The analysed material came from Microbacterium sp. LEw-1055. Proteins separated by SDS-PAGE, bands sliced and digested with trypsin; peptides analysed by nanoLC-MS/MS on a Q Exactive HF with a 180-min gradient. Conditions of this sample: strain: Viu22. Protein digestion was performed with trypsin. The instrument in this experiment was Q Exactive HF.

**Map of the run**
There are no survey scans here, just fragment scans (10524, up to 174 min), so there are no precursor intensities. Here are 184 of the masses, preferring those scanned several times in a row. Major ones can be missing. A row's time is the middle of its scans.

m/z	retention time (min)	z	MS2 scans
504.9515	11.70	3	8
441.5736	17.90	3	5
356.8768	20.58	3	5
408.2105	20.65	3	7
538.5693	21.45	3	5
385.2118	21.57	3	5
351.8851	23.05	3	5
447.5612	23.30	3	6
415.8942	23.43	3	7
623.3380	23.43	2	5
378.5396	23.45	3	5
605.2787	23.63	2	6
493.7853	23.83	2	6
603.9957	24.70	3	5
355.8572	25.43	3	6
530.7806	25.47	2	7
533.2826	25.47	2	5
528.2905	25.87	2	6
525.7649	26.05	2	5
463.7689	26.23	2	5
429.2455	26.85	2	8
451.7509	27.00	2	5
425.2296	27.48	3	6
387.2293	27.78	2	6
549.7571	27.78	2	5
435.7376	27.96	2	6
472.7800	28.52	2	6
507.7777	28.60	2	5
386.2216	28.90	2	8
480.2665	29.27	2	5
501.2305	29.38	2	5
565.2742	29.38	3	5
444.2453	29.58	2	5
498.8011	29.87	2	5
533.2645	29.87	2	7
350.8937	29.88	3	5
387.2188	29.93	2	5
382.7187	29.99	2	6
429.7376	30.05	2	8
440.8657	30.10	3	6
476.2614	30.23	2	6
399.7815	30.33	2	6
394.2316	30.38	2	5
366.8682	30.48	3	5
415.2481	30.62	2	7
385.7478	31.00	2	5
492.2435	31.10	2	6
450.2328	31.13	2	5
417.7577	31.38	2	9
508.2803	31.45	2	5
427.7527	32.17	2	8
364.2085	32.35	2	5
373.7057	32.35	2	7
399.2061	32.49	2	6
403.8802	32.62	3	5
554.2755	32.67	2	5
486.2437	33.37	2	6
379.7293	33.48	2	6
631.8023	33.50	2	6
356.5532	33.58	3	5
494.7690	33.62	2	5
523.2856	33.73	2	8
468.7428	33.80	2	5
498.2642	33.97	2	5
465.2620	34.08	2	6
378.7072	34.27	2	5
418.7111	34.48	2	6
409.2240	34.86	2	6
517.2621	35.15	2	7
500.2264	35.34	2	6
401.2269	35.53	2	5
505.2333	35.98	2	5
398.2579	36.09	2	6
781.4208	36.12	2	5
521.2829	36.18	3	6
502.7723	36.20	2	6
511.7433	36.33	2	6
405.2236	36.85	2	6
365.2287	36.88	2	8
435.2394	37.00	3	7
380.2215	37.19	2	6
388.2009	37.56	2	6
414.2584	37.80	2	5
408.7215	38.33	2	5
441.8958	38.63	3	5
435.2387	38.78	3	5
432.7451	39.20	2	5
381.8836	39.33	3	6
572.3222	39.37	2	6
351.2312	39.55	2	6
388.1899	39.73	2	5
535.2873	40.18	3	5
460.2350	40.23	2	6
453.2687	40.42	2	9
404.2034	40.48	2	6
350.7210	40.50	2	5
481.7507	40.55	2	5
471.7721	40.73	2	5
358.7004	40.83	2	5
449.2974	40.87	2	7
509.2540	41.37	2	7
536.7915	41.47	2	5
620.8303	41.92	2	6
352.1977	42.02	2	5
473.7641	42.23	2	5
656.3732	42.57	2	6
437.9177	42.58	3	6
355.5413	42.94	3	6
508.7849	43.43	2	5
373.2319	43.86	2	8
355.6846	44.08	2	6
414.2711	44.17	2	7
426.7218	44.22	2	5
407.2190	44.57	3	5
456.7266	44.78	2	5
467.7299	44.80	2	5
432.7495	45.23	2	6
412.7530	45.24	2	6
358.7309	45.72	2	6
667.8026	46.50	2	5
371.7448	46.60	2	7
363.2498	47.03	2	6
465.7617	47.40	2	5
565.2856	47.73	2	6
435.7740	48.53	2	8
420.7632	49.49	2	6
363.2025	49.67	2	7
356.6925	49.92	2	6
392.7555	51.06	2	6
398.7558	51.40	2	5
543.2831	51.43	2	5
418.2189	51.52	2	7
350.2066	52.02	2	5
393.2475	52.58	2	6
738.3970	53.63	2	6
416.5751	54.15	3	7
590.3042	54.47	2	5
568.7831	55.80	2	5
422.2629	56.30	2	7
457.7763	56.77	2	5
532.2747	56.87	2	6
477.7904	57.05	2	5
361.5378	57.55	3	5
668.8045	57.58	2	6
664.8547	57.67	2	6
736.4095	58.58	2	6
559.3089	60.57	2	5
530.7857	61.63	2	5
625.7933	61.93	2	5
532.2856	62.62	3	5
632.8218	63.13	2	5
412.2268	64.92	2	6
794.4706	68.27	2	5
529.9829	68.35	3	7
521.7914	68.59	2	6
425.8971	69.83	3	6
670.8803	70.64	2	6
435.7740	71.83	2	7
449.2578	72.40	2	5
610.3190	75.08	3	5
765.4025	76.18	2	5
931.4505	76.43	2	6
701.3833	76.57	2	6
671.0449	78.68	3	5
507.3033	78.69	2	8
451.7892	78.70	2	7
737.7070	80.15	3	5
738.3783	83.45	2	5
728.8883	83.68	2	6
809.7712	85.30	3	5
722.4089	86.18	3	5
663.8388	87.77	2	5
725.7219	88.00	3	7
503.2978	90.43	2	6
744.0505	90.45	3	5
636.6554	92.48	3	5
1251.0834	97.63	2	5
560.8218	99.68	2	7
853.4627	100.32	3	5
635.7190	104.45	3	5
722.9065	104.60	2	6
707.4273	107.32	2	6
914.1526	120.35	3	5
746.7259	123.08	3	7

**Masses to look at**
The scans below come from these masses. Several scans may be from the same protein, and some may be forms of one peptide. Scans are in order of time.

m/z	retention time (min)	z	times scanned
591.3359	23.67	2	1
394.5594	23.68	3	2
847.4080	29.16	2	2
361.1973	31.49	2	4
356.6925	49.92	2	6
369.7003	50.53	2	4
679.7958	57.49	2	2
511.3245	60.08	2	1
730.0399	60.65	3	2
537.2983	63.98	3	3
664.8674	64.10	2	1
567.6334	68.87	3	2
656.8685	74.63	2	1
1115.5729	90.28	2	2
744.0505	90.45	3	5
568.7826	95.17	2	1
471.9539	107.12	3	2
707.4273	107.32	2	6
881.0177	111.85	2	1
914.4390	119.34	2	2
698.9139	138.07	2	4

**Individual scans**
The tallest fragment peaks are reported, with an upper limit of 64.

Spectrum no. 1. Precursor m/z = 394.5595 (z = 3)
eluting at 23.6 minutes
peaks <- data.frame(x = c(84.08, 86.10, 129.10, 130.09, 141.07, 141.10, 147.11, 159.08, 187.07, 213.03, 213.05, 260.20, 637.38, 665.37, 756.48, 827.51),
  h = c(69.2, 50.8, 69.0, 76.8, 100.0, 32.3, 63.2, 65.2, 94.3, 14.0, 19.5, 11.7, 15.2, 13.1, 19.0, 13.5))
Top hit: ADAPASRPGVLK (prob. 90%)
What each peak is: 147.11 y1+; 260.20 y2+; 756.48 y7+; 827.51 y8+; 187.07 b2+; 129.10 y1-H2O+; 130.09 y1-NH3+; 159.08 a2+; 84.08 immonium K-NH3; 86.10 immonium L/I

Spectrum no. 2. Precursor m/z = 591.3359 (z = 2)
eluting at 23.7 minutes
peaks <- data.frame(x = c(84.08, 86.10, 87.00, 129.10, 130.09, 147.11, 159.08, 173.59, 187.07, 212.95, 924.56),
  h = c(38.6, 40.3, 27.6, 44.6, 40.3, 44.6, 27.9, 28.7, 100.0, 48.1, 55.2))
Top hit: ADAPASRPGVLK (prob. 90%)
What each peak is: 147.11 y1+; 924.56 y9+; 187.07 b2+; 129.10 y1-H2O+; 130.09 y1-NH3+; 159.08 a2+; 84.08 immonium K-NH3; 86.10 immonium L/I

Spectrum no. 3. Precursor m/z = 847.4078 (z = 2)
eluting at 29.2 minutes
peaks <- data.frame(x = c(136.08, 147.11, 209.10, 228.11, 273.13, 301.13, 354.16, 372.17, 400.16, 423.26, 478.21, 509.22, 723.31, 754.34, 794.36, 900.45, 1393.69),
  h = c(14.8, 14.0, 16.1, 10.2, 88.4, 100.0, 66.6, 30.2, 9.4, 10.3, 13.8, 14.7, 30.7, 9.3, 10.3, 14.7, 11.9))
Top hit: HYAHVDAPGHADYIK (prob. 99%)
Source protein: Elongation factor Tu (tuf, A0A147F023, Microbacterium testaceum)
What each peak is: 147.11 y1+; 423.26 y3+; 900.45 y8+; 1393.69 y13+; 301.13 b2+; 372.17 b3+; 509.22 b4+; 723.31 b6+; 794.36 b7+; 354.16 b3-H2O+; 273.13 a2+; 209.10 internal-AH; 136.08 immonium Y

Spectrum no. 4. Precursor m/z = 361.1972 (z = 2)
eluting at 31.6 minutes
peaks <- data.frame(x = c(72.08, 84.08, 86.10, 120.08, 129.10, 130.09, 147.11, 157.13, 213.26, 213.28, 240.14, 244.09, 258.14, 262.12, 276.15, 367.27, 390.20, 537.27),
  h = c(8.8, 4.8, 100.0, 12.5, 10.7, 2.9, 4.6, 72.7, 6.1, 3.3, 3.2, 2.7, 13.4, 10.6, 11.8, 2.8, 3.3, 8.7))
Top hit: GFGLAEK (prob. 95%)
Source protein: Uncharacterized protein (MTE01_11130, A0A4Y3QKW7, Microbacterium testaceum)
What each peak is: 147.11 y1+; 276.15 y2+; 262.12 b3+; 129.10 y1-H2O+; 130.09 y1-NH3+; 258.14 y2-H2O+; 84.08 immonium K-NH3; 86.10 immonium L/I; 120.08 immonium F

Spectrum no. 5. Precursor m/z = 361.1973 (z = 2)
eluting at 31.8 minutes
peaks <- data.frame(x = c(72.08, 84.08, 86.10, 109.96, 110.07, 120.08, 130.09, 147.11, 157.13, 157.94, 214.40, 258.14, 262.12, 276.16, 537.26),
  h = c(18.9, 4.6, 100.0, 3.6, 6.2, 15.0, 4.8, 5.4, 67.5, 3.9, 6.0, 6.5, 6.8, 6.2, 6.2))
Same precursor as scan 4 and at about the same time. The peaks in common include that scan's b3+, y1+ and y2+.
Top hit: GFGLAEK (prob. 95%)
Source protein: Uncharacterized protein (MTE01_11130, A0A4Y3QKW7, Microbacterium testaceum)
What each peak is: 147.11 y1+; 276.16 y2+; 262.12 b3+; 130.09 y1-NH3+; 258.14 y2-H2O+; 84.08 immonium K-NH3; 86.10 immonium L/I; 120.08 immonium F

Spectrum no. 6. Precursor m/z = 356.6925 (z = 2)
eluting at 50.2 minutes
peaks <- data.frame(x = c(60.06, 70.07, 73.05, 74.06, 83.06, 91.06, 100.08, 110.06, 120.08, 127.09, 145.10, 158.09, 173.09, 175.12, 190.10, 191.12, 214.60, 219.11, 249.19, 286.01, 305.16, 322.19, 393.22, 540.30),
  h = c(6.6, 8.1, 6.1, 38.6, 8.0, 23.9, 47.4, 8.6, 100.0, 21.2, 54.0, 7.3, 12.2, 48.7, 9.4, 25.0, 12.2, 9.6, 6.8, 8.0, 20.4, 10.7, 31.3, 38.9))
Top hit: unidentified

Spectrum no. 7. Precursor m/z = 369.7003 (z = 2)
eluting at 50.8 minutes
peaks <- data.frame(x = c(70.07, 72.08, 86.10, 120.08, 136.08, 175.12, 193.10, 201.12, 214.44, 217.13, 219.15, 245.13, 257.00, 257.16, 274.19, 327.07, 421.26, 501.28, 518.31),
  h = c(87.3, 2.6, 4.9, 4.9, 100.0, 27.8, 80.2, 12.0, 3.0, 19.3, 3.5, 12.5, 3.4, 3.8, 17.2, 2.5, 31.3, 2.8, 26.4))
Top hit: unknown

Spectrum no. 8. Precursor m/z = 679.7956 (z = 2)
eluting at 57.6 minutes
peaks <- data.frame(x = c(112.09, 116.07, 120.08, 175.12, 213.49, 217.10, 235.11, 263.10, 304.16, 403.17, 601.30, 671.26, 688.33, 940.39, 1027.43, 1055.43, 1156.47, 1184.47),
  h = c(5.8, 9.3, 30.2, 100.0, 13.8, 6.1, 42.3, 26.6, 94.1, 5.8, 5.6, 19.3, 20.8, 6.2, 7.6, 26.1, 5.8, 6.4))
Top hit: DFASIDSAPEER and a sodium ion in place of a proton (+21.982 Da), position not fixed by the fragments (prob. 40%)
Source protein: Elongation factor Tu (tuf, A0A147F023, Microbacterium testaceum), if the peptide is right
What each peak is: 175.12 y1+; 304.16 y2+; 601.30 y5+; 688.33 y6+; 263.10 b2+; 671.26 b6+; 1055.43 b10+; 1184.47 b11+; 235.11 a2+; 1027.43 a10+; 112.09 immonium R-NH3; 120.08 immonium F

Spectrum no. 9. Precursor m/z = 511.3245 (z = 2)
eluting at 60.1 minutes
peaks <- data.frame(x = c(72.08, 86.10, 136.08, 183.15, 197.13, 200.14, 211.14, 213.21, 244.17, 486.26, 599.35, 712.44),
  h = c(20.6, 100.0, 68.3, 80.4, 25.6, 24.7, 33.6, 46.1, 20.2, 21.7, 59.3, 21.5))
Top hit: VPIIIGGAGPK (prob. 99%)
What each peak is: 244.17 y2+; 486.26 y6+; 599.35 y7+; 712.44 y8+; 197.13 b2+; 183.15 internal-PI-CO; 211.14 internal-PI; 72.08 immonium V; 86.10 immonium L/I

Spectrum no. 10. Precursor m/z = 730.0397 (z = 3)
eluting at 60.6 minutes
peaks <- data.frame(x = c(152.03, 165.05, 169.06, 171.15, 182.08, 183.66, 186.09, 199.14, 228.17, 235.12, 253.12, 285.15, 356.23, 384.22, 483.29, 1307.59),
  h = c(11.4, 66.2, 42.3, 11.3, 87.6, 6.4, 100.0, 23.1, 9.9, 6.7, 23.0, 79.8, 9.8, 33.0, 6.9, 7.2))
Top hit: GQVVVKPGSVTPHTNFEGTAY (prob. 90%)
Source protein: Elongation factor Tu (tuf, A0A147F023, Microbacterium testaceum)
What each peak is: 182.08 y1+; 253.12 y2+; 186.09 b2+; 285.15 b3+; 384.22 b4+; 483.29 b5+; 169.06 b2-NH3+; 356.23 a4+; 171.15 internal-VV-CO; 199.14 internal-VV; 228.17 internal-VK; 235.12 internal-PH

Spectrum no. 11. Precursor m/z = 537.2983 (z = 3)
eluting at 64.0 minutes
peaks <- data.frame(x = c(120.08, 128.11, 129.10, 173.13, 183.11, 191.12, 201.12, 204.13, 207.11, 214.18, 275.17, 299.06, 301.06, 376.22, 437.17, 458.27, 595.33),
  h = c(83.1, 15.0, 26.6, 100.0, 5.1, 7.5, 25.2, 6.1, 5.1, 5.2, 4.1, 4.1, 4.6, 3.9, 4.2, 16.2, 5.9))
Top hit: SIFSDSIKDKLTAGK (prob. 90%)
What each peak is: 204.13 y2+; 275.17 y3+; 376.22 y4+; 201.12 b2+; 129.10 y1-H2O+; 183.11 b2-H2O+; 173.13 a2+; 437.17 internal-FSDS; 120.08 immonium F

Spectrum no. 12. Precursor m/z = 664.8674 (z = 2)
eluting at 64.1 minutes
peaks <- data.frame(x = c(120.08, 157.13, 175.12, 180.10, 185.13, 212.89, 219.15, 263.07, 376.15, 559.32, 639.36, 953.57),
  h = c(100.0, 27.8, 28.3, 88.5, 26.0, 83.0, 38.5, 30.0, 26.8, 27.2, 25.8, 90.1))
Top hit: IM[Oxidation]DPAIISPTVR (prob. 90%)
What each peak is: 175.12 y1+; 559.32 y5+; 953.57 y9+; 376.15 b3+

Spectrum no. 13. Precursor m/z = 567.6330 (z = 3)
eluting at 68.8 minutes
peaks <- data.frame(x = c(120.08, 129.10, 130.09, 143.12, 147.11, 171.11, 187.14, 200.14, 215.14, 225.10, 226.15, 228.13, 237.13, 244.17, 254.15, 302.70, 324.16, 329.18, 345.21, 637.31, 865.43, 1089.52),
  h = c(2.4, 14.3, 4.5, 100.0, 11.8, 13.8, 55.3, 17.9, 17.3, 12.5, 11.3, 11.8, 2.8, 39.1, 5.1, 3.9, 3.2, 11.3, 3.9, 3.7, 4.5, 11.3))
Top hit: GITINISHVEYETPK (prob. 99%)
Source protein: Elongation factor Tu (tuf, A0A147F023, Microbacterium testaceum)
What each peak is: 147.11 y1+; 244.17 y2+; 345.21 y3+; 865.43 y7+; 1089.52 y9+; 171.11 b2+; 129.10 y1-H2O+; 130.09 y1-NH3+; 226.15 y2-H2O+; 254.15 b3-H2O+; 143.12 a2+; 187.14 internal-IT-CO; 200.14 internal-IN-CO; 215.14 internal-IT; 225.10 internal-SH; 228.13 internal-IN; 237.13 internal-HV; 324.16 internal-SHV; 329.18 internal-TIN

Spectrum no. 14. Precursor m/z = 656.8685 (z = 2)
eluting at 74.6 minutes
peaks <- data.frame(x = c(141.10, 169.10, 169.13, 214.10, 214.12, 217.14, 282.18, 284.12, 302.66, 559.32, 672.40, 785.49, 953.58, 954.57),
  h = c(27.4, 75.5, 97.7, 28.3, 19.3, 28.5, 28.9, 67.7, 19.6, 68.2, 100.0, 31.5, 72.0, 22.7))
Top hit: IMDPAIISPTVR (prob. 90%)
What each peak is: 559.32 y5+; 672.40 y6+; 785.49 y7+; 953.58 y9+; 217.14 a2+; 141.10 internal-PA-CO; 169.10 internal-PA; 282.18 internal-PAI; 284.12 internal-DPA

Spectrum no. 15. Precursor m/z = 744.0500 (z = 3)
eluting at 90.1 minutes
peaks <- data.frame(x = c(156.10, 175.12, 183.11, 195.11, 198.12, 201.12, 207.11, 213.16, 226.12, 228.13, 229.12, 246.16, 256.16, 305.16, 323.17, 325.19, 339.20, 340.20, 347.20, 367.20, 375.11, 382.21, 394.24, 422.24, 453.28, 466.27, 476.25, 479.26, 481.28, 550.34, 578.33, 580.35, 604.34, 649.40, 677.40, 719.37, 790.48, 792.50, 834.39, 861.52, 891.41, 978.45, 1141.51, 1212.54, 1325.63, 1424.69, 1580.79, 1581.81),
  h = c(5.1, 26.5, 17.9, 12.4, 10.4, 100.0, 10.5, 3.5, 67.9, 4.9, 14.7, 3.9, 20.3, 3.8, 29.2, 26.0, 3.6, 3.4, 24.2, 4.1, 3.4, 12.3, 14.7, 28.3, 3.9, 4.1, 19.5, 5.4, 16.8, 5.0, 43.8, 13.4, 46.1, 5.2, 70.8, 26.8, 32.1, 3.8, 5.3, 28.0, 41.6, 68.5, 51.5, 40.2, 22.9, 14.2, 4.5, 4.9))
Top hit: DLPPQVGVVLAYSGDDKETAR (prob. 99%)
What each peak is: 175.12 y1+; 246.16 y2+; 347.20 y3+; 476.25 y4+; 604.34 y5+; 719.37 y6+; 834.39 y7+; 891.41 y8+; 978.45 y9+; 1141.51 y10+; 1212.54 y11+; 1325.63 y12+; 1424.69 y13+; 1580.79 y15+; 229.12 b2+; 201.12 a2+; 195.11 internal-PP; 198.12 internal-PQ-CO; 213.16 internal-VL; 226.12 internal-PQ; 228.13 internal-QV; 256.16 internal-VGV; 323.17 internal-PPQ; 325.19 internal-PQV; 375.11 internal-SGDD; 382.21 internal-PQVG; 422.24 internal-PPQV; 479.26 internal-PPQVG; 481.28 internal-PQVGV; 578.33 internal-PPQVGV; 580.35 internal-PQVGVV

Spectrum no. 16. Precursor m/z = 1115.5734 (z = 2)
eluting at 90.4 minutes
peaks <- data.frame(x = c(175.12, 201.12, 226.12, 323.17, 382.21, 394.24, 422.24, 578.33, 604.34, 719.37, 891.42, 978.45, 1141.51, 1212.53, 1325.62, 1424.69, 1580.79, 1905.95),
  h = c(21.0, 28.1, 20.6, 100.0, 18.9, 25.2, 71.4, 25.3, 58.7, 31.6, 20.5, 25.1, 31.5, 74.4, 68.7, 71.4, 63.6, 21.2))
Same neutral mass as scan 15, in a different charge state and at about the same time. Recurring here: that scan's y6+, y8+, y9+, y10+, y11+, y12+, y13+ and y15+.
Top hit: DLPPQVGVVLAYSGDDKETAR (prob. 99%)
What each peak is: 175.12 y1+; 604.34 y5+; 719.37 y6+; 891.42 y8+; 978.45 y9+; 1141.51 y10+; 1212.53 y11+; 1325.62 y12+; 1424.69 y13+; 1580.79 y15+; 201.12 a2+; 226.12 internal-PQ; 323.17 internal-PPQ; 422.24 internal-PPQV; 578.33 internal-PPQVGV

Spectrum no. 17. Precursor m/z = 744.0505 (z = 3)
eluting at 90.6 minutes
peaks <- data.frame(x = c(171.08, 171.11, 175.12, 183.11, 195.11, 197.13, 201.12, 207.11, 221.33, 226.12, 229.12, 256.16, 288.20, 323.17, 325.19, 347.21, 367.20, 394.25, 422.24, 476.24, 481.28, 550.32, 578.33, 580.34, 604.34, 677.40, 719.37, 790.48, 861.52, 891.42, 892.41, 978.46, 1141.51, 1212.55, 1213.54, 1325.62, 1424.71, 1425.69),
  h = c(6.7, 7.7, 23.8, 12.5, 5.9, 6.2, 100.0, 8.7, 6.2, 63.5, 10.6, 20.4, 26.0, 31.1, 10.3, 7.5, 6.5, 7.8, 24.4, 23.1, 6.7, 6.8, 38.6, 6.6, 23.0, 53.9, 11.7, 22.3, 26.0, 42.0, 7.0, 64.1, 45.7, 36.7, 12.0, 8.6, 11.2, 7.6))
The same precursor as scan 15. Shared peaks include that scan's y5+, y6+, y8+, y9+, y10+, y11+, y12+ and y13+.
Top hit: DLPPQVGVVLAYSGDDKETAR (prob. 99%)
What each peak is: 175.12 y1+; 347.21 y3+; 476.24 y4+; 604.34 y5+; 719.37 y6+; 891.42 y8+; 978.46 y9+; 1141.51 y10+; 1212.55 y11+; 1325.62 y12+; 1424.71 y13+; 229.12 b2+; 201.12 a2+; 195.11 internal-PP; 226.12 internal-PQ; 256.16 internal-VGV; 323.17 internal-PPQ; 325.19 internal-PQV; 422.24 internal-PPQV; 481.28 internal-PQVGV; 578.33 internal-PPQVGV

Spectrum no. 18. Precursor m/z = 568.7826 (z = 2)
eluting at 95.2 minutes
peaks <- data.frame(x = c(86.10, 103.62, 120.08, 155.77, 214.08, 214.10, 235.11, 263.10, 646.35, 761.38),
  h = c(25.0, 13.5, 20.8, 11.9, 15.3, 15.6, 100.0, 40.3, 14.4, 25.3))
Top hit: DFLDALDTAR (prob. 90%)
What each peak is: 646.35 y6+; 761.38 y7+; 263.10 b2+; 235.11 a2+; 86.10 immonium L/I; 120.08 immonium F

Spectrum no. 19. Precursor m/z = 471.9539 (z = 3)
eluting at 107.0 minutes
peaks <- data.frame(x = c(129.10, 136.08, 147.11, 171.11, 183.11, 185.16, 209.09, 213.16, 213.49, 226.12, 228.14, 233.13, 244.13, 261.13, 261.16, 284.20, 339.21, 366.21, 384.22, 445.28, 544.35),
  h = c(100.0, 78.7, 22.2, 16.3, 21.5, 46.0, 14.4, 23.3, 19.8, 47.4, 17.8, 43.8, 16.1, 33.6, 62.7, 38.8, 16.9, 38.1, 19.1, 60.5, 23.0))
Top hit: QVGVPYLLVALNK (prob. 99%)
Source protein: Elongation factor Tu (tuf, A0A147F023, Microbacterium testaceum)
What each peak is: 147.11 y1+; 261.16 y2+; 445.28 y4+; 544.35 y5+; 228.14 b2+; 384.22 b4+; 129.10 y1-H2O+; 244.13 y2-NH3+; 366.21 b4-H2O+; 171.11 internal-VA; 185.16 internal-LV-CO; 213.16 internal-LV; 233.13 internal-PY-CO; 261.13 internal-PY; 284.20 internal-LVA; 136.08 immonium Y

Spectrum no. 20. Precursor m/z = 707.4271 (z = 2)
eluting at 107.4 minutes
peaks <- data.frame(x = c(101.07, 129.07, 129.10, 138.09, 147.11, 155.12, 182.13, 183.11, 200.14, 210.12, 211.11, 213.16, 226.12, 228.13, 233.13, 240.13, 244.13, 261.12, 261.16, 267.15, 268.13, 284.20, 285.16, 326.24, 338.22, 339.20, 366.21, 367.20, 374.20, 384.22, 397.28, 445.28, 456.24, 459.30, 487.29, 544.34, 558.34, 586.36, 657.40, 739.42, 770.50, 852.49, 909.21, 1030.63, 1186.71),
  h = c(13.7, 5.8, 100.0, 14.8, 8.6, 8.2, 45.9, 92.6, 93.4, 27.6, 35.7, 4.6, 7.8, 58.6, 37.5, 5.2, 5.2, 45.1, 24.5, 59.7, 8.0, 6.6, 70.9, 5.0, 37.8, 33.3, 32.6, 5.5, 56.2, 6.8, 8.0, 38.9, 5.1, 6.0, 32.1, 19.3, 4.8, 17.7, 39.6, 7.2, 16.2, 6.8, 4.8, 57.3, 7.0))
Same neutral mass as scan 19, at another charge and at about the same time. Shared peaks include scan 19's b2+, b4+, y1+, y2+, y4+ and y5+.
Top hit: QVGVPYLLVALNK (prob. 99%)
Source protein: Elongation factor Tu (tuf, A0A147F023, Microbacterium testaceum)
What each peak is: 147.11 y1+; 261.16 y2+; 445.28 y4+; 544.34 y5+; 770.50 y7+; 1030.63 y9+; 1186.71 y11+; 228.13 b2+; 285.16 b3+; 384.22 b4+; 129.10 y1-H2O+; 244.13 y2-NH3+; 210.12 b2-H2O+; 211.11 b2-NH3+; 267.15 b3-H2O+; 268.13 b3-NH3+; 366.21 b4-H2O+; 367.20 b4-NH3+; 739.42 b7-H2O+; 852.49 b8-H2O+; 101.07 a1+; 200.14 a2+; 213.16 internal-LV; 233.13 internal-PY-CO; 261.12 internal-PY; 284.20 internal-LVA; 326.24 internal-LLV; 397.28 internal-LLVA; 487.29 internal-PYLL; 586.36 internal-PYLLV; 657.40 internal-PYLLVA

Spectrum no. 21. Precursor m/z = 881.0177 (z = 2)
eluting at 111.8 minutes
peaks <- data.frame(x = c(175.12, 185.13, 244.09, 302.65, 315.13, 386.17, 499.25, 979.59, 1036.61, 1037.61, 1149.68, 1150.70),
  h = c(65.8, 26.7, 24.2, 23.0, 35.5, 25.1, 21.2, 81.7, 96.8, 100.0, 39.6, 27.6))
Top hit: IADQAIIGPGLPLLVDR (prob. 90%)
What each peak is: 175.12 y1+; 979.59 y9+; 1036.61 y10+; 1149.68 y11+; 185.13 b2+; 499.25 b5+; 244.09 internal-DQ; 315.13 internal-ADQ; 386.17 internal-ADQA; 1037.61 y10+ isotope

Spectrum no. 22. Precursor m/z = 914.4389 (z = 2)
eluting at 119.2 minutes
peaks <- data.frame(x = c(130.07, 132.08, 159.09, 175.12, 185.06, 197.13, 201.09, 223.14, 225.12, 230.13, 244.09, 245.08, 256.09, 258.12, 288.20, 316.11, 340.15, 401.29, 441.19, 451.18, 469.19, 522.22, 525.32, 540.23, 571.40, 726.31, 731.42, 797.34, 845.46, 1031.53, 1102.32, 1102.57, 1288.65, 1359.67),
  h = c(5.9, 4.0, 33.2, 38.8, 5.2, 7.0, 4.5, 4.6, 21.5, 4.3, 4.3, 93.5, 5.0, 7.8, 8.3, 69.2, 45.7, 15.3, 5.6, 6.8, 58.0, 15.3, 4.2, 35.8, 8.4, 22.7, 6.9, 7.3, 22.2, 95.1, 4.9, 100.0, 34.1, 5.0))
Top hit: [Gln->pyro-Glu]-QLDEAWAGENC[Carbamidomethyl]GLLLR (prob. 99%)
Source protein: Elongation factor Tu (tuf, A0A147F023, Microbacterium testaceum)
What each peak is: 175.12 y1+; 288.20 y2+; 401.29 y3+; 571.40 y5+; 731.42 y6+; 845.46 y7+; 1031.53 y9+; 1102.57 y10+; 1288.65 y11+; 1359.67 y12+; 225.12 b2+; 340.15 b3+; 469.19 b4+; 540.23 b5+; 726.31 b6+; 797.34 b7+; 451.18 b4-H2O+; 522.22 b5-H2O+; 197.13 a2+; 201.09 internal-EA; 230.13 internal-AW-CO; 244.09 internal-EN; 245.08 internal-DE; 258.12 internal-AW; 316.11 internal-DEA; 159.09 immonium W

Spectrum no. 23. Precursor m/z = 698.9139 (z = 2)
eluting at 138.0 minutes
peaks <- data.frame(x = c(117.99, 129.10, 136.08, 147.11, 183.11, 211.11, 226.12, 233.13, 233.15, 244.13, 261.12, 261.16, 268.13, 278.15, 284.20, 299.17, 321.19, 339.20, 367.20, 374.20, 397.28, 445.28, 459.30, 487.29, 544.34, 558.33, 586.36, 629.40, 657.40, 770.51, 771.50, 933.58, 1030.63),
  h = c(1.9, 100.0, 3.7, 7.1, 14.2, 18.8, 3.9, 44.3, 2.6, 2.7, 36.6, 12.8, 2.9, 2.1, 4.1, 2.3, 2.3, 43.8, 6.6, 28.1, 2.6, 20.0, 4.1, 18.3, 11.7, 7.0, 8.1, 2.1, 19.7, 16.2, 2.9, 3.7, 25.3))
Against scan 20, the neutral mass is about 17.03 Da lighter. Recurring here: scan 20's y1+, y2+, y4+, y5+, y7+ and y9+. Shifted by that mass: that scan's b2+ to 211.11, b3+ to 268.13, b4+ to 367.20.
Top hit: [Gln->pyro-Glu]-QVGVPYLLVALNK (prob. 99%)
Source protein: Elongation factor Tu (tuf, A0A147F023, Microbacterium testaceum)
What each peak is: 147.11 y1+; 261.16 y2+; 445.28 y4+; 544.34 y5+; 770.51 y7+; 933.58 y8+; 1030.63 y9+; 211.11 b2+; 268.13 b3+; 367.20 b4+; 129.10 y1-H2O+; 244.13 y2-NH3+; 183.11 a2+; 339.20 a4+; 284.20 internal-LVA; 397.28 internal-LLVA; 487.29 internal-PYLL; 586.36 internal-PYLLV; 136.08 immonium Y

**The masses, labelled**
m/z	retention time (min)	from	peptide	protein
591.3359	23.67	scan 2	ADAPASRPGVLK	-
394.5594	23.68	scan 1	ADAPASRPGVLK	-
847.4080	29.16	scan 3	HYAHVDAPGHADYIK	tuf
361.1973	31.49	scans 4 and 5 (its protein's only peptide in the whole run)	GFGLAEK	Uncharacterized protein (A0A4Y3QKW7) (rests on one peptide)
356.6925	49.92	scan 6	unlabelled	-
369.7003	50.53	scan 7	unlabelled	-
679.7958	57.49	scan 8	DFASIDSAPEER with a sodium ion in place of a proton (+21.982 Da); the site is not settled (only a guess)	tuf, if the peptide is right
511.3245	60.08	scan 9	VPIIIGGAGPK	-
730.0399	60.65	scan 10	GQVVVKPGSVTPHTNFEGTAY	tuf
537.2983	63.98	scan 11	SIFSDSIKDKLTAGK	-
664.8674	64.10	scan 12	IM[Oxidation]DPAIISPTVR	-
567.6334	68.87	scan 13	GITINISHVEYETPK	tuf
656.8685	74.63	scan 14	IMDPAIISPTVR	-
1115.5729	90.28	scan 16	DLPPQVGVVLAYSGDDKETAR	-
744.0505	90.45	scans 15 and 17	DLPPQVGVVLAYSGDDKETAR	-
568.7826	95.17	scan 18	DFLDALDTAR	-
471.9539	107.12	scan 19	QVGVPYLLVALNK	tuf
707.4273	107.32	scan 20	QVGVPYLLVALNK	tuf
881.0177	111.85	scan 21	IADQAIIGPGLPLLVDR	-
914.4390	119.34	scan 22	[Gln->pyro-Glu]-QLDEAWAGENC[Carbamidomethyl]GLLLR	tuf
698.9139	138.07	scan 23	[Gln->pyro-Glu]-QVGVPYLLVALNK	tuf

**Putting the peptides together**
- Scans 3, 10, 13, 19, 20, 22 and 23: 5 peptides of Elongation factor Tu (tuf, A0A147F023, Microbacterium testaceum). These scans cover residues 63-77, 79-93, 128-140, 268-283 and 293-313 of its 397 residues. Scan 8 may belong here too.